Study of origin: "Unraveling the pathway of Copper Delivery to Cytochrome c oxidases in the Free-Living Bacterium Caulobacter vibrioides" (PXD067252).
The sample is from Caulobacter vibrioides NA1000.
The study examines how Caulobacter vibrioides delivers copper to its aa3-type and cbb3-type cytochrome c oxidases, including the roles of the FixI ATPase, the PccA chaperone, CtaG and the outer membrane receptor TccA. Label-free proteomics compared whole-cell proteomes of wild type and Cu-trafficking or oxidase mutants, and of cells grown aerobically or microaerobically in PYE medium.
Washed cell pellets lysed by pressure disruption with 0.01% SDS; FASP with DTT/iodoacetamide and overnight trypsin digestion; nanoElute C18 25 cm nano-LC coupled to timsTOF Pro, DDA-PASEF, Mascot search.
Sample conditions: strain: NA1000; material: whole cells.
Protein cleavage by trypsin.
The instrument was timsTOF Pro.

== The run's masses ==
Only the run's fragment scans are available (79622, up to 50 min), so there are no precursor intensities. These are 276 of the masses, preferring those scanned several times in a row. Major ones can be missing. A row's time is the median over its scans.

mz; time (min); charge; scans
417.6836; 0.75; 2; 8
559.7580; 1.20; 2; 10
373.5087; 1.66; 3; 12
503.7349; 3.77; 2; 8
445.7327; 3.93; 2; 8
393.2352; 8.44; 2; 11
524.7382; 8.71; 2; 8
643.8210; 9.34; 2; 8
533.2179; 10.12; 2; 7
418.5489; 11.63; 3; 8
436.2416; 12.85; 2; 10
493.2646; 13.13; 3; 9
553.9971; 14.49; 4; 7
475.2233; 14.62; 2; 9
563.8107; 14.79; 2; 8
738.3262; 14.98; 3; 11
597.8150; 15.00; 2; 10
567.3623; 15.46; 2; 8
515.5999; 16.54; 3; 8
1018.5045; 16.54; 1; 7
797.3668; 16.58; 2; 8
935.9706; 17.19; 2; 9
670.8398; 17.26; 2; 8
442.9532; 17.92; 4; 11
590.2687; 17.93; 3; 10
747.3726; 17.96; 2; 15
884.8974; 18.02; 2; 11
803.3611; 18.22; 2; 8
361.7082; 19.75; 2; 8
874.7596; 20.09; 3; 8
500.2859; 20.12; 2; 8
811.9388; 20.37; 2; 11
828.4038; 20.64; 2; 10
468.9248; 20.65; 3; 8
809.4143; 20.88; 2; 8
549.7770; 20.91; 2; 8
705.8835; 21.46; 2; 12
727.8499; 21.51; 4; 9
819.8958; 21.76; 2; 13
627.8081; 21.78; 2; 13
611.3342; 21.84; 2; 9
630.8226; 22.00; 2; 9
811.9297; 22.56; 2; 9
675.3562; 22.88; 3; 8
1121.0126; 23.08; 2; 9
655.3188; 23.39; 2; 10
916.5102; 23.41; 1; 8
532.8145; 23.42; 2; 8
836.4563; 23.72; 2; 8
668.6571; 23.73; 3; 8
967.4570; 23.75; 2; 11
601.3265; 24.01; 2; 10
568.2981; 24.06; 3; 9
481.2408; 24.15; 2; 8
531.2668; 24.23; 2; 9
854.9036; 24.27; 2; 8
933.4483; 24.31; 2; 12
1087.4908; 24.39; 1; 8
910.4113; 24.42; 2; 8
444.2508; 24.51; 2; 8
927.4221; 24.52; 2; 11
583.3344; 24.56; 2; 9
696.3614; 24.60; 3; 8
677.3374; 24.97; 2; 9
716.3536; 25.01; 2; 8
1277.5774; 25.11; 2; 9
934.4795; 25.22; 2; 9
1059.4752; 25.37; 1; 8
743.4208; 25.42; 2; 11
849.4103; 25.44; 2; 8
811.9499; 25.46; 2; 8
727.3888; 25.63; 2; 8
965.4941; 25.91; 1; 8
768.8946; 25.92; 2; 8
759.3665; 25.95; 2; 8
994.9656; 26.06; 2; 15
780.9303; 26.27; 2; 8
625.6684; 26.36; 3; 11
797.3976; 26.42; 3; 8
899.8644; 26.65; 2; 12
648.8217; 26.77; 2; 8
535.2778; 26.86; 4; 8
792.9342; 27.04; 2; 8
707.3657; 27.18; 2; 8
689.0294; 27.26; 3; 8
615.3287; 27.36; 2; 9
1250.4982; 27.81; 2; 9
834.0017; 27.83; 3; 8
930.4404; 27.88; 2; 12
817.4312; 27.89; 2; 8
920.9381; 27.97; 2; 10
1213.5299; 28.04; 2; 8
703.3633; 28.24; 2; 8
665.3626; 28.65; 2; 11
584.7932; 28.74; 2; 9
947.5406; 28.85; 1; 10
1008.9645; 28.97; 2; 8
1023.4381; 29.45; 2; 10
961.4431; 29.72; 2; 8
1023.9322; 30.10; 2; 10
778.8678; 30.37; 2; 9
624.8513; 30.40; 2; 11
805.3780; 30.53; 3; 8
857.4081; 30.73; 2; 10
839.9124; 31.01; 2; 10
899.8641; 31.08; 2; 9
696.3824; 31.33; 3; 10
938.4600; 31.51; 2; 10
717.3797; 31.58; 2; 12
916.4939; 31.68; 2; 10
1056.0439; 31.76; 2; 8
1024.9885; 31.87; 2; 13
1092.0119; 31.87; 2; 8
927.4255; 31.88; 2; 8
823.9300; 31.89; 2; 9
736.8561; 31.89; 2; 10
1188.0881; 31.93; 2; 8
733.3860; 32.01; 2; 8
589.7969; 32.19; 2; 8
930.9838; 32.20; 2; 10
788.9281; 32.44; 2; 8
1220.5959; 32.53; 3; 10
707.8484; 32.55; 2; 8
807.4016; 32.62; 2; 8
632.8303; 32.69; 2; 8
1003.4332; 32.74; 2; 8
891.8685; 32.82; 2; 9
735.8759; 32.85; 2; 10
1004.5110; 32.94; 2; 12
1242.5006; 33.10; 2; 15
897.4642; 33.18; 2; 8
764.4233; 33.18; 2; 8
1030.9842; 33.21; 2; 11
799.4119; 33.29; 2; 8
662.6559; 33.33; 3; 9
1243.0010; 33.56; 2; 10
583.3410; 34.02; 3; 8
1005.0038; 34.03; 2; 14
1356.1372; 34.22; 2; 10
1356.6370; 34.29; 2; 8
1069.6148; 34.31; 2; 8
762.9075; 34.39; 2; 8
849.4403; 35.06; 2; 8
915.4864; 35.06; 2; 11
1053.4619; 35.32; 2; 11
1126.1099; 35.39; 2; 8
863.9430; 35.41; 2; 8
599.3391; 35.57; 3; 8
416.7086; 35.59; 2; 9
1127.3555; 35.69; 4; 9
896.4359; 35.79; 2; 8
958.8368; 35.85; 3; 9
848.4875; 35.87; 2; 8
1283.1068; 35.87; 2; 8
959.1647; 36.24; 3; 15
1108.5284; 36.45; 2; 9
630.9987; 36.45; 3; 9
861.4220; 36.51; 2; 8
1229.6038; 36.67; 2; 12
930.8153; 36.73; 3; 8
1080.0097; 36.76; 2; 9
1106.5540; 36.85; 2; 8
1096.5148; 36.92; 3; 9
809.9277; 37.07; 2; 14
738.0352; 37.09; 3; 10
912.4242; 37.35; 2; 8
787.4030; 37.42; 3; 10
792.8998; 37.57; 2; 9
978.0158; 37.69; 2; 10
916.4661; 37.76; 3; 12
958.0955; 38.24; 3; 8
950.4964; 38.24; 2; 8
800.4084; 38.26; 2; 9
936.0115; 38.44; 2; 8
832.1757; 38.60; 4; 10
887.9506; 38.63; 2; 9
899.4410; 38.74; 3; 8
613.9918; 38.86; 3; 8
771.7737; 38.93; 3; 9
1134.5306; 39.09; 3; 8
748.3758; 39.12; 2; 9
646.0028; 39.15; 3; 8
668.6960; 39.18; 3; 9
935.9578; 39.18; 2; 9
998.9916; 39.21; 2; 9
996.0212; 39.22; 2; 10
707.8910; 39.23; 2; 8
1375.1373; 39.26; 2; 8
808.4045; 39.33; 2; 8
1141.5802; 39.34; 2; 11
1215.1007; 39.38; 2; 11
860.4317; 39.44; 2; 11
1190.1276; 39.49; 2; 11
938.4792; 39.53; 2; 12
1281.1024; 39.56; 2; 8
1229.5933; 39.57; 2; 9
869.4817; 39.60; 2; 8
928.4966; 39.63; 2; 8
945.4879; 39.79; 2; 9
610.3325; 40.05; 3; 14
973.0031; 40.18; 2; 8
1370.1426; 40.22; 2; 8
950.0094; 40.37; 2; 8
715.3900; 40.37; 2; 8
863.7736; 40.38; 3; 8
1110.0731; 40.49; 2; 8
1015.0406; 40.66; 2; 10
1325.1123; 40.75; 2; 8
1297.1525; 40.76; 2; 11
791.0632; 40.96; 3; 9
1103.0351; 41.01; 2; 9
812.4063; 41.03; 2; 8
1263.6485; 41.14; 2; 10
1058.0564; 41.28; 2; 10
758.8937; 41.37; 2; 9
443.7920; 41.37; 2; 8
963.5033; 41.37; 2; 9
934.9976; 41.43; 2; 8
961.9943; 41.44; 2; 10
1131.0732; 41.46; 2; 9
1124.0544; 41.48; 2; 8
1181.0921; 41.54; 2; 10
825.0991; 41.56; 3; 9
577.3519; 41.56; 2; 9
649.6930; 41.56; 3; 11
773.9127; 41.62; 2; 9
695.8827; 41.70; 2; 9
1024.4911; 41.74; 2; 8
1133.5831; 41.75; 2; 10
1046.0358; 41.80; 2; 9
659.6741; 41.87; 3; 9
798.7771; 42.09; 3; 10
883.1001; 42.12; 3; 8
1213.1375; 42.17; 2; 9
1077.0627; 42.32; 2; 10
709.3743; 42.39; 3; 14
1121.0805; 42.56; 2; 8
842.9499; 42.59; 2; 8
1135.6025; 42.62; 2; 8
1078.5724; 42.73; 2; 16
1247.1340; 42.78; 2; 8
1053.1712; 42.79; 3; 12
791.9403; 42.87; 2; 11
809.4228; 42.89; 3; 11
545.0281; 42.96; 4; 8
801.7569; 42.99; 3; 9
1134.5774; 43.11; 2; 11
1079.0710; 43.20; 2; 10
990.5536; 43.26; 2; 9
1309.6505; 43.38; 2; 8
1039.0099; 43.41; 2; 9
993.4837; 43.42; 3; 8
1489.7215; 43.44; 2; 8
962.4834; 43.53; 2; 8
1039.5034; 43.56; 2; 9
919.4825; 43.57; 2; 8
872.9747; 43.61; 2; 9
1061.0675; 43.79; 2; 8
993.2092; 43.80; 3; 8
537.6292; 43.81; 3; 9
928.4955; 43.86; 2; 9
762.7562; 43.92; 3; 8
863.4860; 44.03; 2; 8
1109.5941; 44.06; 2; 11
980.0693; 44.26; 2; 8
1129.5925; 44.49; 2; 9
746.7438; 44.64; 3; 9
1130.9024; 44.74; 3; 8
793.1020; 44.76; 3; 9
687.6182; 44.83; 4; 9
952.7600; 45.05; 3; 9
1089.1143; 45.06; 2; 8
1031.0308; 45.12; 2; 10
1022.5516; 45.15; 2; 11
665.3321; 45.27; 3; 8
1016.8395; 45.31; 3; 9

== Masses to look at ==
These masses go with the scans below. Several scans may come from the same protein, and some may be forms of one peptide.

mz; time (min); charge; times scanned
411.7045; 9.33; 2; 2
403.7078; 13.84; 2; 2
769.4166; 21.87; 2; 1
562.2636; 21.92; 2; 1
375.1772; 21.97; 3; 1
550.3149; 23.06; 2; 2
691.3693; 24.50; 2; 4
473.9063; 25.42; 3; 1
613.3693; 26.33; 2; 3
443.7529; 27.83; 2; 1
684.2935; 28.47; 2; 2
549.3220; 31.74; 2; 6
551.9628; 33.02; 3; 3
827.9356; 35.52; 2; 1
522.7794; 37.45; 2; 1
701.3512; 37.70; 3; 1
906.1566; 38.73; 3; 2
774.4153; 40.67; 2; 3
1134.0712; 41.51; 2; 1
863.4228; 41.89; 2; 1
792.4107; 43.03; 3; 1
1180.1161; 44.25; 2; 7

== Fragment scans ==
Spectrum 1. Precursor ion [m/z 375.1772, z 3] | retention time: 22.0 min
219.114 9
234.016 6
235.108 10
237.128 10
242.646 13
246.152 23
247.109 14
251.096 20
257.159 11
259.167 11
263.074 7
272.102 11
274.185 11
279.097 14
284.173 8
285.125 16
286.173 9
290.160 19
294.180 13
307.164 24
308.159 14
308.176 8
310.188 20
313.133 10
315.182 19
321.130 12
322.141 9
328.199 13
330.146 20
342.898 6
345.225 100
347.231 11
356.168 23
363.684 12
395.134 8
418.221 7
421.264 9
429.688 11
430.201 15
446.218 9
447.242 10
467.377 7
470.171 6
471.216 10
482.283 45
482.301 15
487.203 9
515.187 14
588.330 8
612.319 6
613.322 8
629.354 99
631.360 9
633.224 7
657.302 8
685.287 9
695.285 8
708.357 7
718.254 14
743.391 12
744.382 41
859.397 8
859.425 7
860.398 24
Fragment annotation: 274.185 [y2], 345.225 [y3], 482.283 [y4], 629.354 [y5], 315.182 [y5^2], 744.382 [y6], 859.397 [y7], 430.201 [y7^2], 257.159 [y2-NH3], 328.199 [y3-NH3], 612.319 [y5-NH3], 363.684 [y6-H2O^2], 247.109 [b2-H2O], 237.128 [a2], 279.097 [internal YD], 515.187 [internal DDFH]
Top candidate: TYDDFHAVR, probability 0.99
Source protein: ABC transporter ATP-binding protein (CCNA_03408, A0A0H3CC83)

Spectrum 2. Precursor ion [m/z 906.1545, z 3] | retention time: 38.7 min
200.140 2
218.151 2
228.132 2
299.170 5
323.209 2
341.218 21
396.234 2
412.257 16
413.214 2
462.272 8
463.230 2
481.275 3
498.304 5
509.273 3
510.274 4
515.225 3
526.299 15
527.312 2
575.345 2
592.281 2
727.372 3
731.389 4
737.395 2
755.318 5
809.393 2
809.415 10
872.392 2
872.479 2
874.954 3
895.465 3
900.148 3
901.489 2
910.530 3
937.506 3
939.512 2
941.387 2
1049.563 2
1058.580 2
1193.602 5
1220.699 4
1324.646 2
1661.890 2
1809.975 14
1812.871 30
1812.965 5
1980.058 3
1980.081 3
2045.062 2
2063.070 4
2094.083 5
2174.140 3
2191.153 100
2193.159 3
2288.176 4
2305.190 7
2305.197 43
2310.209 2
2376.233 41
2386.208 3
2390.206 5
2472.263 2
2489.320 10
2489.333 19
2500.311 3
Fragment annotation: 218.151 [y2], 809.415 [y7], 937.506 [y8], 1220.699 [y11], 1980.058 [y18], 2191.153 [y20], 2305.197 [y21], 2376.233 [y22], 2489.320 [y23], 228.132 [b2], 341.218 [b3], 412.257 [b4], 526.299 [b5], 737.395 [b7], 2174.140 [y20-NH3], 2288.176 [y21-NH3], 323.209 [b3-H2O], 509.273 [b5-NH3], 200.140 [a2], 498.304 [a5], 900.148 [precursor-H2O^3], 299.170 [internal IAN], 463.230 [internal PLHD]
Top candidate: NIIANPNC(+57.02)STAQLVVALKPLHDEAK, probability 0.90
Source protein: Aspartate-semialdehyde dehydrogenase (asd, A0A0H3C356)

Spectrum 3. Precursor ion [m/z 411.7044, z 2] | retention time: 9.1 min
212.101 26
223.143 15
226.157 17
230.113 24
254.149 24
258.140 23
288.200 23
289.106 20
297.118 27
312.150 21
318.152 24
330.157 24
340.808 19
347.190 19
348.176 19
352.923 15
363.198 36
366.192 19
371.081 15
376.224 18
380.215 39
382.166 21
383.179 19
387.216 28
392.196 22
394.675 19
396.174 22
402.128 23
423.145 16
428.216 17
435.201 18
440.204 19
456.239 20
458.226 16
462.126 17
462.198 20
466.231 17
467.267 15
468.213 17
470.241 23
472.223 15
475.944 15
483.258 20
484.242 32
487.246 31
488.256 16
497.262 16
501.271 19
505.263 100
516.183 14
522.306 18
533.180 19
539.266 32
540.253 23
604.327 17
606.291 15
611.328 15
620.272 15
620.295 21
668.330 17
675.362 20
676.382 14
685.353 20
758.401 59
Fragment annotation: 376.224 [y3], 505.263 [y4], 604.327 [y5], 675.362 [y6], 318.152 [b3], 258.140 [y2-NH3], 487.246 [y4-H2O], 254.149 [b3-CH4SO], 484.242 [b5-CH4SO]
Top candidate: M(+15.99)AVETQK, probability 0.99
Source protein: Aspartate-semialdehyde dehydrogenase (asd, A0A0H3C356)

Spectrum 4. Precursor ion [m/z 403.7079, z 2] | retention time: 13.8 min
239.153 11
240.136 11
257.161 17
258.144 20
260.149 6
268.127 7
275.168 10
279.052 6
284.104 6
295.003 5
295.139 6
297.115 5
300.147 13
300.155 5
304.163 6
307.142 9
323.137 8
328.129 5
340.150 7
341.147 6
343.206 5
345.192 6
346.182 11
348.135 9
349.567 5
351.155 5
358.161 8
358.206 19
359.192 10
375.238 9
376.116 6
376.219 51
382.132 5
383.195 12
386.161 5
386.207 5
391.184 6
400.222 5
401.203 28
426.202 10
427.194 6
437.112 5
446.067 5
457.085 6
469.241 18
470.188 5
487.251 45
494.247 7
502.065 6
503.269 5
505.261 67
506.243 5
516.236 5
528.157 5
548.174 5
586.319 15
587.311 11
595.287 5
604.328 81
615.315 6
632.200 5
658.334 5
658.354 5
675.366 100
Relative to scan 3, the neutral mass is about 15.99 Da lighter. The peaks in common include that scan's y3, y4, y5 and y6.
Fragment annotation: 275.168 [y2], 376.219 [y3], 505.261 [y4], 604.328 [y5], 675.366 [y6], 257.161 [y2-H2O], 258.144 [y2-NH3], 358.206 [y3-H2O], 359.192 [y3-NH3], 487.251 [y4-H2O], 586.319 [y5-H2O], 658.334 [y6-NH3], 300.155 [internal AVE], 401.203 [internal AVET]
Top candidate: MAVETQK, probability 0.99
Source protein: Aspartate-semialdehyde dehydrogenase (asd, A0A0H3C356)

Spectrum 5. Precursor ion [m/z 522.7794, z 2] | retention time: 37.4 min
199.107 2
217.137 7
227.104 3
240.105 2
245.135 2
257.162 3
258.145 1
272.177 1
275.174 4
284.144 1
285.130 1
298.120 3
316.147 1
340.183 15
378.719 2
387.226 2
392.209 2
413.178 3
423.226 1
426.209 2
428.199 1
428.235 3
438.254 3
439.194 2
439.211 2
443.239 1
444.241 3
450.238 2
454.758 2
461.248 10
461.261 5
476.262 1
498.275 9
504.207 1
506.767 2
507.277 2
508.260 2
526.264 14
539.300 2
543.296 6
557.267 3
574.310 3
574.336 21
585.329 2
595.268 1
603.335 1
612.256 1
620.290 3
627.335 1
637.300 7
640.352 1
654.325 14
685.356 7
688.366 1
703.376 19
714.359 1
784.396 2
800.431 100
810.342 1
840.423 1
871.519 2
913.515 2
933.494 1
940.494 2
Fragment annotation: 275.174 [y2], 461.248 [y3], 574.336 [y4], 703.376 [y5], 800.431 [y6], 913.515 [y7], 245.135 [b2], 257.162 [y2-H2O], 258.145 [y2-NH3], 443.239 [y3-H2O], 685.356 [y5-H2O], 392.209 [y6-NH3^2], 217.137 [a2], 199.107 [internal PE-CO], 227.104 [internal PE], 526.264 [internal PELW], 654.325 [internal PELWQ]
Top candidate: MLPELWQK, probability 0.50 or MLPEIWQK, probability 0.50
Source protein: Transport permease protein (CCNA_03482, A0A0H3CBP8)

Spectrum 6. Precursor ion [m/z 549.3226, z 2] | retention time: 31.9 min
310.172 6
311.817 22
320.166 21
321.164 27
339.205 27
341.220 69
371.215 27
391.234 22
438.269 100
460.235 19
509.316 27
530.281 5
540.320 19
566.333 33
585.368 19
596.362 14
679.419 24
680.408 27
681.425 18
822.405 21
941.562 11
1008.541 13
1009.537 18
Fragment annotation: 341.220 [y3], 438.269 [y4], 509.316 [y5], 566.333 [y6], 679.419 [y7], 941.562 [y9], 320.166 [b3], 540.320 [precursor-H2O^2], 339.205 [internal LGAP]
Top candidate: GVYVLGAPPPK, probability 0.99
Source protein: Aspartate-semialdehyde dehydrogenase (asd, A0A0H3C356)

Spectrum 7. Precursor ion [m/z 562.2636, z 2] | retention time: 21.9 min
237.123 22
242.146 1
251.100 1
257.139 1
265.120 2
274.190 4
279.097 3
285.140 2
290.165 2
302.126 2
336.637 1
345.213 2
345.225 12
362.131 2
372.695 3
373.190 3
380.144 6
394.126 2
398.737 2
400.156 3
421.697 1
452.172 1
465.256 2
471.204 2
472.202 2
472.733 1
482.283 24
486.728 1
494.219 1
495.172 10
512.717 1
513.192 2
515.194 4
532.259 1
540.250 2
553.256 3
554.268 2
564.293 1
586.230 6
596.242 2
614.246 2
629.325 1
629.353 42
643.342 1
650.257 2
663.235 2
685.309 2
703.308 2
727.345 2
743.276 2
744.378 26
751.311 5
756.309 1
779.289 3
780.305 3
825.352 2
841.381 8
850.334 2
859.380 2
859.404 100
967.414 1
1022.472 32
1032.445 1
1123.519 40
Same neutral mass as scan 1, in a different charge state and at about the same time. Recurring here: that scan's y2, y3, y4, y5, y6 and y7.
Fragment annotation: 274.190 [y2], 345.225 [y3], 482.283 [y4], 629.353 [y5], 744.378 [y6], 372.695 [y6^2], 859.404 [y7], 1022.472 [y8], 265.120 [b2], 380.144 [b3], 495.172 [b4], 779.289 [b6], 850.334 [b7], 465.256 [y4-NH3], 727.345 [y6-NH3], 421.697 [y7-NH3^2], 362.131 [b3-H2O], 237.123 [a2], 553.256 [precursor-H2O^2], 1123.519 [precursor], 251.100 [internal YD-CO], 279.097 [internal YD], 394.126 [internal YDD]
Top candidate: TYDDFHAVR, probability 0.99
Source protein: ABC transporter ATP-binding protein (CCNA_03408, A0A0H3CC83)

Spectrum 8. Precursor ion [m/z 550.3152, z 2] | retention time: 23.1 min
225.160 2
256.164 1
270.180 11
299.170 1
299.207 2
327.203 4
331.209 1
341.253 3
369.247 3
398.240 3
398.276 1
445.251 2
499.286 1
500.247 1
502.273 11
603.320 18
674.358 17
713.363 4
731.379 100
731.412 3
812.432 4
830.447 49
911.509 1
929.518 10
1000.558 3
Fragment annotation: 331.209 [y3], 445.251 [y4], 502.273 [y5], 603.320 [y6], 674.358 [y7], 731.379 [y8], 830.447 [y9], 929.518 [y10], 1000.558 [y11], 270.180 [b3], 369.247 [b4], 713.363 [y8-H2O], 812.432 [y9-H2O], 911.509 [y10-H2O], 341.253 [a4], 256.164 [internal VVG], 327.203 [internal AVVG]
Top candidate: VAVVGATGNVGR, probability 0.99
Source protein: Aspartate-semialdehyde dehydrogenase (asd, A0A0H3C356)

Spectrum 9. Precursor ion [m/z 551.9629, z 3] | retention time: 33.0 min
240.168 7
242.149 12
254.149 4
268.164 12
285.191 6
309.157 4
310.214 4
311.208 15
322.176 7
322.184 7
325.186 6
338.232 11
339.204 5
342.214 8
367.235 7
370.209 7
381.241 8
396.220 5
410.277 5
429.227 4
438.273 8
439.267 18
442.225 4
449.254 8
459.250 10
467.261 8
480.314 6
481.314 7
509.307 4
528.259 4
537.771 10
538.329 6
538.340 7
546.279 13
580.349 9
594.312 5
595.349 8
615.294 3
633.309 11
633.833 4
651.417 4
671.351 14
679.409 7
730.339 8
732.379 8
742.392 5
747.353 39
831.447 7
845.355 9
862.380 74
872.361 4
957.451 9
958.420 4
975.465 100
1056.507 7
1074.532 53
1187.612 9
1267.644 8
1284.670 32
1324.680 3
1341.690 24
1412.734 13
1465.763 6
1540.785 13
Fragment annotation: 322.184 [y2], 459.250 [y3], 546.279 [y4], 633.309 [y5], 747.353 [y6], 862.380 [y7], 975.465 [y8], 1074.532 [y9], 537.771 [y9^2], 1187.612 [y10], 594.312 [y10^2], 1284.670 [y11], 1341.690 [y12], 671.351 [y12^2], 1412.734 [y13], 742.392 [y14^2], 1540.785 [y15], 242.149 [b3], 370.209 [b5], 467.261 [b6], 580.349 [b7], 679.409 [b8], 442.225 [y3-NH3], 615.294 [y5-H2O], 845.355 [y7-NH3], 957.451 [y8-H2O], 1267.644 [y11-NH3], 633.833 [y11-H2O^2], 1324.680 [y12-NH3], 1465.763 [y14-H2O], 449.254 [b6-H2O], 342.214 [a5], 439.267 [a6], 651.417 [a8], 268.164 [internal GPI], 310.214 [internal PIV], 339.204 [internal AGPI], 367.235 [internal GPIV]
Top candidate: IGAAGPIVIDNSSHFR, probability 0.99
Source protein: Aspartate-semialdehyde dehydrogenase (asd, A0A0H3C356)

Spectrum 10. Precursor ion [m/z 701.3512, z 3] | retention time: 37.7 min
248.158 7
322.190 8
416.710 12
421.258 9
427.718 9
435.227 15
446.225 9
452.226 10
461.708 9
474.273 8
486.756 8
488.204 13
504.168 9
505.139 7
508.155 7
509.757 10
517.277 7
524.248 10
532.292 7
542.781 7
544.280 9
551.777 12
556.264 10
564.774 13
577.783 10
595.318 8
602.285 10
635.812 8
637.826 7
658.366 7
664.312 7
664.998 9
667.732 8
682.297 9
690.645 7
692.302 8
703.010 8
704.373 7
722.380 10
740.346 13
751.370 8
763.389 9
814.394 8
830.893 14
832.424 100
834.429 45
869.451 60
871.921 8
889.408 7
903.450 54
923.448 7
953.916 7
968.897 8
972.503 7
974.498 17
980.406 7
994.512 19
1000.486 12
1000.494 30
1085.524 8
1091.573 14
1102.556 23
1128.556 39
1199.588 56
Fragment annotation: 248.158 [y2], 832.424 [y8], 416.710 [y8^2], 903.450 [y9], 452.226 [y9^2], 974.498 [y10], 1102.556 [y11], 551.777 [y11^2], 421.258 [b4], 722.380 [b7], 869.451 [b8], 435.227 [b8^2], 1000.494 [b9], 1128.556 [b10], 564.774 [b10^2], 1199.588 [b11], 635.812 [b12^2], 814.394 [y8-H2O], 1085.524 [y11-NH3], 542.781 [y11-H2O^2], 704.373 [b7-H2O], 556.264 [b10-NH3^2]
Top candidate: VAIHDSVFMQAAPFDGAPTK, probability 0.90
Source protein: Aminoacyl peptidase (CCNA_02753, A0A0H3C9W9)

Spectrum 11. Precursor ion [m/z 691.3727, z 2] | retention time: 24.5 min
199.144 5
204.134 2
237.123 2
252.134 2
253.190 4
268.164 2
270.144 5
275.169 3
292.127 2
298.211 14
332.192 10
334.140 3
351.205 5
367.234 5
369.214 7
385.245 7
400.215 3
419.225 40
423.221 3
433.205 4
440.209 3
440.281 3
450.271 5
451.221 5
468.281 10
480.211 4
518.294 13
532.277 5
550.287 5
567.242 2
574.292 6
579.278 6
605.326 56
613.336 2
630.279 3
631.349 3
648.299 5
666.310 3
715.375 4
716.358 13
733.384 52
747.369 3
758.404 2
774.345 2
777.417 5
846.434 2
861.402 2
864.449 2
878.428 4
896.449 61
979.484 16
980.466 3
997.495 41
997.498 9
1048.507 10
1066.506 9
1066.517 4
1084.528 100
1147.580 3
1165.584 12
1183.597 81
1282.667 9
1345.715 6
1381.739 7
Fragment annotation: 204.134 [y2], 275.169 [y3], 332.192 [y4], 419.225 [y5], 518.294 [y6], 605.326 [y7], 733.384 [y8], 896.449 [y9], 997.495 [y10], 1084.528 [y11], 1183.597 [y12], 1282.667 [y13], 199.144 [b2], 298.211 [b3], 385.245 [b4], 777.417 [b7], 864.449 [b8], 715.375 [y8-H2O], 716.358 [y8-NH3], 878.428 [y9-H2O], 979.484 [y10-H2O], 980.466 [y10-NH3], 1066.517 [y11-H2O], 1165.584 [y12-H2O], 367.234 [b4-H2O], 468.281 [b5-H2O], 631.349 [b6-H2O], 846.434 [b8-H2O], 1381.739 [precursor], 292.127 [internal YQ], 451.221 [internal VSTY], 480.211 [internal STYQ]
Top candidate: VVVSTYQSVSGAGK, probability 0.99
Source protein: Aspartate-semialdehyde dehydrogenase (asd, A0A0H3C356)

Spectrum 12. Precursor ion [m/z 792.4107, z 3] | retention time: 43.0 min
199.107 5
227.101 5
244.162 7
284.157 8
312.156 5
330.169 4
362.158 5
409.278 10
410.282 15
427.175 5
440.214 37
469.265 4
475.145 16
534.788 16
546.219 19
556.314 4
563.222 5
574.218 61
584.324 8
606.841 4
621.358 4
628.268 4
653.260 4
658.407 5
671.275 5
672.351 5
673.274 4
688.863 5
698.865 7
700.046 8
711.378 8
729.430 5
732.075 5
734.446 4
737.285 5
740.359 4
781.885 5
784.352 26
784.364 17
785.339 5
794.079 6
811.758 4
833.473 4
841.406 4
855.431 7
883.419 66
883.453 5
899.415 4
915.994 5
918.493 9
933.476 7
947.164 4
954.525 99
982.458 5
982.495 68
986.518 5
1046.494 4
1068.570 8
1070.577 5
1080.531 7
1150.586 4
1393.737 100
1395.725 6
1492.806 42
Fragment annotation: 244.162 [y2], 954.525 [y9], 1068.570 [y10], 534.788 [y10^2], 584.324 [y11^2], 1393.737 [y13], 1492.806 [y14], 475.145 [b4], 574.218 [b5], 671.275 [b6], 784.352 [b7], 883.419 [b8], 982.495 [b9], 688.863 [y13-NH3^2], 653.260 [b6-H2O], 918.493 [b9-CH4SO], 855.431 [a8], 199.107 [internal PE-CO], 227.101 [internal PE], 312.156 [internal PDV], 409.278 [internal VPLV], 440.214 [internal PEVN], 621.358 [internal PDVPLV]
Top candidate: M(+15.99)DPDVPLVVPEVNPEAVNSLPK, probability 0.45 or M(+15.99)DPDVPLVVPEVNPEAVNSIPK, probability 0.45
Source protein: Aspartate-semialdehyde dehydrogenase (asd, A0A0H3C356)

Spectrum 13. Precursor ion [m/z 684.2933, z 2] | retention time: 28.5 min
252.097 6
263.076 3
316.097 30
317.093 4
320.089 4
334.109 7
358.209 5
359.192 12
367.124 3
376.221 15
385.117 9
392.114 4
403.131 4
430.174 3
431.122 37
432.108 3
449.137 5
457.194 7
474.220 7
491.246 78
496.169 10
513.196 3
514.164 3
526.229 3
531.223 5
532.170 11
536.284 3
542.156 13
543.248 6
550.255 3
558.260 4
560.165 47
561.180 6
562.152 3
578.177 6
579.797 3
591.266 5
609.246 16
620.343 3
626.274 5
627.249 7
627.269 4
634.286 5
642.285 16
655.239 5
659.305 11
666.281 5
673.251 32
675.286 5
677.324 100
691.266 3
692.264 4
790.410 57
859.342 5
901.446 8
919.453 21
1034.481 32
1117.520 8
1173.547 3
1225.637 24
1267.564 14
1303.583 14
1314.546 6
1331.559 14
Fragment annotation: 376.221 [y3], 491.246 [y4], 677.324 [y5], 790.410 [y6], 919.453 [y7], 1034.481 [y8], 591.266 [y9^2], 334.109 [b3], 449.137 [b4], 578.177 [b5], 691.266 [b6], 358.209 [y3-H2O], 359.192 [y3-NH3], 474.220 [y4-NH3], 659.305 [y5-H2O], 901.446 [y7-H2O], 1117.520 [y9-CH4SO], 316.097 [b3-H2O], 431.122 [b4-H2O], 560.165 [b5-H2O], 673.251 [b6-H2O], 859.342 [b7-H2O], 675.286 [precursor-H2O^2], 392.114 [internal M(+15.99)DE], 430.174 [internal WDQ], 531.223 [internal WDQT]
Top candidate: EGM(+15.99)DELWDQTK, probability 0.99
Source protein: Aspartate-semialdehyde dehydrogenase (asd, A0A0H3C356)

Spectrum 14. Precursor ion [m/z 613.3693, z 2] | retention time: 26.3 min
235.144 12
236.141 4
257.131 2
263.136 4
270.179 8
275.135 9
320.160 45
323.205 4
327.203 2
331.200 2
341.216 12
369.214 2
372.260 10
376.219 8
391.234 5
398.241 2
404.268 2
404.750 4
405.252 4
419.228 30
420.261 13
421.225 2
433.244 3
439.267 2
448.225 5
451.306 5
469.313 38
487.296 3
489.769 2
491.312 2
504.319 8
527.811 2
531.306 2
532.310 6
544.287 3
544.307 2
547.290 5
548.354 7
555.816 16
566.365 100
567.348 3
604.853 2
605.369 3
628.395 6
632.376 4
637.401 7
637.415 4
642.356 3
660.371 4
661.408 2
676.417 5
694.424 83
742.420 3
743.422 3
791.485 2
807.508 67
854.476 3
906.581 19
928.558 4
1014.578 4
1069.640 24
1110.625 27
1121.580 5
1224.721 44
Relative to scan 6, this peptide measures about 128.09 Da heavier. Shared peaks include that scan's b3. Moved by the same mass: that scan's y3 to 469.313 (y4 here), y4 to 566.365 (y5 here), y5 to 637.401 (y6 here), y6 to 694.424 (y7 here), y7 to 807.508 (y8 here).
Fragment annotation: 372.260 [y3], 469.313 [y4], 566.365 [y5], 637.401 [y6], 694.424 [y7], 807.508 [y8], 906.581 [y9], 1069.640 [y10], 320.160 [b3], 419.228 [b4], 532.310 [b5], 660.371 [b7], 854.476 [b9], 451.306 [y4-H2O], 642.356 [b7-H2O], 531.306 [b11-H2O^2], 391.234 [a4], 504.319 [a5], 632.376 [a7], 604.853 [precursor-NH3^2], 235.144 [internal VY-CO], 263.136 [internal VY], 270.179 [internal VLG], 323.205 [internal PPK], 341.216 [internal VLGA], 420.261 [internal PPPK], 433.244 [internal YVLG]
Top candidate: GVYVLGAPPPKK, probability 0.99
Source protein: Aspartate-semialdehyde dehydrogenase (asd, A0A0H3C356)

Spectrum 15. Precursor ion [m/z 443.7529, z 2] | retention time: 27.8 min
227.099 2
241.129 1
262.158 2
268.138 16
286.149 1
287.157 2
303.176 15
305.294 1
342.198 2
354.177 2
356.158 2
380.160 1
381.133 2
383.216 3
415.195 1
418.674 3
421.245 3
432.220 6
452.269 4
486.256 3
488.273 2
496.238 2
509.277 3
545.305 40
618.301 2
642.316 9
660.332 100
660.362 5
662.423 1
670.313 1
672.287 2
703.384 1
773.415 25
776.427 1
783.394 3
Fragment annotation: 303.176 [y2], 432.220 [y3], 545.305 [y4], 660.332 [y5], 773.415 [y6], 342.198 [b3], 286.149 [y2-NH3], 415.195 [y3-NH3], 642.316 [y5-H2O]
Top candidate: LIDLEQR, probability 0.99
Source protein: Aminoacyl peptidase (CCNA_02753, A0A0H3C9W9)

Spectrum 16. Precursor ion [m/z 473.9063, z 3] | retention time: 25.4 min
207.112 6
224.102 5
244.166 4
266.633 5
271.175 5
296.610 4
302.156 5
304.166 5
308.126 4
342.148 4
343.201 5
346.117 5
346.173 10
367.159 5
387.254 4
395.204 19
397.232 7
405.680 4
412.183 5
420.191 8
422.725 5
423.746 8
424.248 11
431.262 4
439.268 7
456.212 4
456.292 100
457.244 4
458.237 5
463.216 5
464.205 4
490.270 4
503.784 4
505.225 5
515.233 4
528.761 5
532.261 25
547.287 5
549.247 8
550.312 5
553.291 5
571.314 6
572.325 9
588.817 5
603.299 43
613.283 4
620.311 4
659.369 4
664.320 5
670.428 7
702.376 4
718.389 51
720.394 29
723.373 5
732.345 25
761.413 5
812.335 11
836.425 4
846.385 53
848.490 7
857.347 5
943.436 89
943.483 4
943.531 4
Fragment annotation: 395.204 [y3], 532.261 [y4], 266.633 [y4^2], 603.299 [y5], 302.156 [y5^2], 732.345 [y6], 846.385 [y7], 943.436 [y8], 528.761 [y9^2], 515.233 [y4-NH3], 463.216 [y8-H2O^2], 620.311 [y11-NH3^2], 346.173 [b3-H2O], 412.183 [internal PNEA]
Top candidate: YVTLPNEAHGYR, probability 0.99
Source protein: Aminoacyl peptidase (CCNA_02753, A0A0H3C9W9)

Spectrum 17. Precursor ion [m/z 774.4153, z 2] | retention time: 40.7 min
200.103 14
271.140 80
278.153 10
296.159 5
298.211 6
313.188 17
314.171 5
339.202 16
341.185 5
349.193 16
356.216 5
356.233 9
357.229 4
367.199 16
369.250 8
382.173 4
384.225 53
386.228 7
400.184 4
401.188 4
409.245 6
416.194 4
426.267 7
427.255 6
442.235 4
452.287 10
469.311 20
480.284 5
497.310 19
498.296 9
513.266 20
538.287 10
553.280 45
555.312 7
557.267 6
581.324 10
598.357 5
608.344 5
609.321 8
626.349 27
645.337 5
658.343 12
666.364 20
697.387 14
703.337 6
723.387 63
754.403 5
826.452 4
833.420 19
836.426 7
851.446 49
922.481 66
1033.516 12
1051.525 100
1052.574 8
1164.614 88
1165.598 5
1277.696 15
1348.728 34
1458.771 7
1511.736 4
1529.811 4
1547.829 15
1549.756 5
Fragment annotation: 278.153 [y2], 349.193 [y3], 553.280 [y5], 666.364 [y6], 723.387 [y7], 851.446 [y8], 922.481 [y9], 1051.525 [y10], 1164.614 [y11], 1277.696 [y12], 1348.728 [y13], 200.103 [b2], 271.140 [b3], 384.225 [b4], 497.310 [b5], 626.349 [b6], 697.387 [b7], 1052.574 [b11], 1033.516 [y10-H2O], 1458.771 [y14-H2O], 367.199 [b4-NH3], 480.284 [b5-NH3], 608.344 [b6-H2O], 609.321 [b6-NH3], 469.311 [a5], 598.357 [a6], 1547.829 [precursor], 296.159 [internal LEA-H2O], 298.211 [internal ALL], 313.188 [internal QAL], 314.171 [internal LEA], 356.216 [internal LLE], 427.255 [internal ALLE]
Top candidate: AQALLEAQGLGFAMK, probability 0.99
Source protein: ABC transporter ATP-binding protein (CCNA_03408, A0A0H3CC83)

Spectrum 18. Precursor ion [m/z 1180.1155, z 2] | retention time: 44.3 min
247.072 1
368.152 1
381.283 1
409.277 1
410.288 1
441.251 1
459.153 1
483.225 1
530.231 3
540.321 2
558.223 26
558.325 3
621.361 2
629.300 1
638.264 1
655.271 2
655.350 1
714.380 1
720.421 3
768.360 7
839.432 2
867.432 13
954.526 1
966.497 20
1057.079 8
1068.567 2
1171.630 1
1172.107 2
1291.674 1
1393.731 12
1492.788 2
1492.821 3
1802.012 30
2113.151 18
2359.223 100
Fragment annotation: 558.325 [y5], 954.526 [y9], 1068.567 [y10], 1393.731 [y13], 1492.788 [y14], 1802.012 [y17], 2113.151 [y20], 1057.079 [y20^2], 247.072 [b2], 459.153 [b4], 558.223 [b5], 655.271 [b6], 768.360 [b7], 867.432 [b8], 966.497 [b9], 530.231 [a5], 839.432 [a8], 2359.223 [precursor], 621.361 [internal PDVPLV]
Top candidate: MDPDVPLVVPEVNPEAVNSLPK, probability 0.45 or MDPDVPLVVPEVNPEAVNSIPK, probability 0.45
Source protein: Aspartate-semialdehyde dehydrogenase (asd, A0A0H3C356)

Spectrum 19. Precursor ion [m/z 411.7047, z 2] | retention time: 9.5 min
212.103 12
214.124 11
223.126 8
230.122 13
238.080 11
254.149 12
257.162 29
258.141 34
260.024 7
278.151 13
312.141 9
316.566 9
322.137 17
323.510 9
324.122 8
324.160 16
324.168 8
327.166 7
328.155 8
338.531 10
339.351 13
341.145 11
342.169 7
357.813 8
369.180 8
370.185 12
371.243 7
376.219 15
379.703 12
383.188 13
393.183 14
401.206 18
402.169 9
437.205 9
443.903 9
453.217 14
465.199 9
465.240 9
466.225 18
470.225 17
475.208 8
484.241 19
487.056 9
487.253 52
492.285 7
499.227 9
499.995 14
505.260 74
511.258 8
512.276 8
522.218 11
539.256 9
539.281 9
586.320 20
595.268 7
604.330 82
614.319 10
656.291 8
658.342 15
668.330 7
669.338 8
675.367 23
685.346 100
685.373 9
The same precursor as scan 3 and at about the same time. The peaks in common include scan 3's y3, y4, y5 and y6.
Fragment annotation: 376.219 [y3], 505.260 [y4], 604.330 [y5], 675.367 [y6], 257.162 [y2-H2O], 258.141 [y2-NH3], 487.253 [y4-H2O], 586.320 [y5-H2O], 658.342 [y6-NH3], 254.149 [b3-CH4SO], 484.241 [b5-CH4SO], 379.703 [precursor-CH4SO^2], 401.206 [internal AVET]
Top candidate: M(+15.99)AVETQK, probability 0.99
Source protein: Aspartate-semialdehyde dehydrogenase (asd, A0A0H3C356)

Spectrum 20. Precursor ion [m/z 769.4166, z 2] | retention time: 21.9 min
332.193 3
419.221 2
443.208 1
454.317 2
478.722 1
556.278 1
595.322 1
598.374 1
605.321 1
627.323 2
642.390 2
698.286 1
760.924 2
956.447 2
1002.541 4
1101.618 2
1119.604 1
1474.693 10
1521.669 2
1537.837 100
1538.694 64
Relative to scan 11, the neutral mass is about 156.09 Da heavier. Shared peaks include scan 11's y4, y5 and y7.
Fragment annotation: 332.193 [y4], 419.221 [y5], 605.321 [y7], 454.317 [b4], 642.390 [b6], 1119.604 [b10], 1002.541 [b9-H2O], 1101.618 [b10-H2O], 595.322 [b11-NH3^2]
Top candidate: RVVVSTYQSVSGAGK, probability 0.90
Source protein: Aspartate-semialdehyde dehydrogenase (asd, A0A0H3C356)

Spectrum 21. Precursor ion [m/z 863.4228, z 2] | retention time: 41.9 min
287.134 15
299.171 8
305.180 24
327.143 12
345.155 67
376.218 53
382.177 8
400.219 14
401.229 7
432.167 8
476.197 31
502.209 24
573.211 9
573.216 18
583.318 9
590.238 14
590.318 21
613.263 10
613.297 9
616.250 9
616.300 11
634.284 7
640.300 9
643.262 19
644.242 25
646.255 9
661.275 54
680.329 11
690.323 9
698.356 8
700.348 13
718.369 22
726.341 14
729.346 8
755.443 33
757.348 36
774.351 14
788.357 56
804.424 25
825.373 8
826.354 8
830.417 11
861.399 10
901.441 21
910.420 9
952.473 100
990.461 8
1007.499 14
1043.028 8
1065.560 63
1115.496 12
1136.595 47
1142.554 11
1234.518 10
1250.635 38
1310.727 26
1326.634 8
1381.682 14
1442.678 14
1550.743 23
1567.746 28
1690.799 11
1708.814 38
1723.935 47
Fragment annotation: 305.180 [y3], 376.218 [y4], 590.318 [y6], 718.369 [y7], 952.473 [y9], 1065.560 [y10], 1136.595 [y11], 1250.635 [y12], 1381.682 [y13], 1567.746 [y14], 345.155 [b3], 476.197 [b4], 590.238 [b5], 661.275 [b6], 774.351 [b7], 861.399 [b8], 1550.743 [y14-NH3], 327.143 [b3-H2O], 573.211 [b5-NH3], 643.262 [b6-H2O], 644.242 [b6-NH3], 757.348 [b7-NH3], 990.461 [b9-H2O], 1234.518 [b11-NH3], 299.171 [internal NAL], 432.167 [internal WMN]
Top candidate: SAWMNALSFQDVATGK, probability 0.99
Source protein: Aminoacyl peptidase (CCNA_02753, A0A0H3C9W9)

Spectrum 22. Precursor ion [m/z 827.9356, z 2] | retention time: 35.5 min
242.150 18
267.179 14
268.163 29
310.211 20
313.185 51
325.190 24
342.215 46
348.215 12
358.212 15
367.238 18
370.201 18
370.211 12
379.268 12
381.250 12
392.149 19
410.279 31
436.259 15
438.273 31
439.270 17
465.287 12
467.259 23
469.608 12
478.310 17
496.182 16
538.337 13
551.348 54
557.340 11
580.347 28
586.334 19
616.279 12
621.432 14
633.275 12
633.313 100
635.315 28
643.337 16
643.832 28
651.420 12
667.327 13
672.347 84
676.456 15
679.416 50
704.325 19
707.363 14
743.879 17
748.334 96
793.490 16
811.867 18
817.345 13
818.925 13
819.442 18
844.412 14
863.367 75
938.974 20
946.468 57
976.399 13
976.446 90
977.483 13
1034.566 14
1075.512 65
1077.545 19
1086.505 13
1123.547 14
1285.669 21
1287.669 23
Relative to scan 9, this peptide measures about 0.99 Da heavier. Recurring here: scan 9's b3, b5, b6, b7, b8 and y5. Moved by the same mass: that scan's y6 to 748.334, y7 to 863.367, y8 to 976.446, y9 to 1075.512, y11 to 1285.669.
Fragment annotation: 633.313 [y5], 748.334 [y6], 863.367 [y7], 976.446 [y8], 1075.512 [y9], 1285.669 [y11], 643.337 [y11^2], 707.363 [y13^2], 242.150 [b3], 313.185 [b4], 370.211 [b5], 467.259 [b6], 580.347 [b7], 679.416 [b8], 616.279 [y5-NH3], 342.215 [a5], 439.270 [a6], 651.420 [a8], 818.925 [precursor-H2O^2], 310.211 [internal PIV]
Top candidate: IGAAGPIVIDN(+0.98)SSHFR, probability 0.99
Source protein: Aspartate-semialdehyde dehydrogenase (asd, A0A0H3C356)

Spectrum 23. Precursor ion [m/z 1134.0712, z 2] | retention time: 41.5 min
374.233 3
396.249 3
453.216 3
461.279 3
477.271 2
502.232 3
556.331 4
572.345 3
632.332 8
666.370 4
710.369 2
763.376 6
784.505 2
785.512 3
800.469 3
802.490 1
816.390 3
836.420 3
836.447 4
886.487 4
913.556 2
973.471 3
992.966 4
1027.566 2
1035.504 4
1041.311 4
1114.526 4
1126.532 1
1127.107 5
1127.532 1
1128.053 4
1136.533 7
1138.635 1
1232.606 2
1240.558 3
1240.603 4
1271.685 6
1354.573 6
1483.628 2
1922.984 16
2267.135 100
Fragment annotation: none
Top candidate: no peptide assigned

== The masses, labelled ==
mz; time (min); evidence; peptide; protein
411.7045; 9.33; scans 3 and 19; M(+15.99)AVETQK; asd
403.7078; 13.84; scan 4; MAVETQK; asd
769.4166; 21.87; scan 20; RVVVSTYQSVSGAGK; asd
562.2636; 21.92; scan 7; TYDDFHAVR; ABC transporter ATP-binding protein (A0A0H3CC83)
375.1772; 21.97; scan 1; TYDDFHAVR; ABC transporter ATP-binding protein (A0A0H3CC83)
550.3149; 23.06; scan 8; VAVVGATGNVGR; asd
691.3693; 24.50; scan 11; VVVSTYQSVSGAGK; asd
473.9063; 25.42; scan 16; YVTLPNEAHGYR; Aminoacyl peptidase (A0A0H3C9W9)
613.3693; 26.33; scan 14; GVYVLGAPPPKK; asd
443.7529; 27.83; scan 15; LIDLEQR; Aminoacyl peptidase (A0A0H3C9W9)
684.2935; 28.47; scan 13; EGM(+15.99)DELWDQTK; asd
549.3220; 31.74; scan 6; GVYVLGAPPPK; asd
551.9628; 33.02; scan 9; IGAAGPIVIDNSSHFR; asd
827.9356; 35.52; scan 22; IGAAGPIVIDN(+0.98)SSHFR; asd
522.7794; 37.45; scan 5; MLPELWQK (I or L uncertain); Transport permease protein (A0A0H3CBP8)
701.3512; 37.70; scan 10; VAIHDSVFMQAAPFDGAPTK; Aminoacyl peptidase (A0A0H3C9W9)
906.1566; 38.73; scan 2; NIIANPNC(+57.02)STAQLVVALKPLHDEAK; asd
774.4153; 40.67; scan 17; AQALLEAQGLGFAMK; ABC transporter ATP-binding protein (A0A0H3CC83)
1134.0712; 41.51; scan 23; no label; -
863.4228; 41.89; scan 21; SAWMNALSFQDVATGK; Aminoacyl peptidase (A0A0H3C9W9)
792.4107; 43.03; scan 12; M(+15.99)DPDVPLVVPEVNPEAVNSLPK (I or L uncertain); asd
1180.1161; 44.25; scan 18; MDPDVPLVVPEVNPEAVNSLPK (I or L uncertain); asd

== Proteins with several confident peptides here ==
- Scans 1, 7 and 17: 2 peptides of ABC transporter ATP-binding protein (CCNA_03408, A0A0H3CC83). These scans cover residues 13-21 and 113-127 of its 305 residues.
- Scans 2, 3, 4, 6, 8, 9, 11, 12, 13, 14, 18, 19, 20 and 22: 10 peptides of Aspartate-semialdehyde dehydrogenase (asd, A0A0H3C356). These scans cover residues 5-16, 84-146, 149-186 and 214-220 of its 342 residues.
- Scans 10, 15, 16 and 21: 4 peptides of Aminoacyl peptidase (CCNA_02753, A0A0H3C9W9). These scans cover residues 99-114, 357-383 and 779-790 of its 819 residues.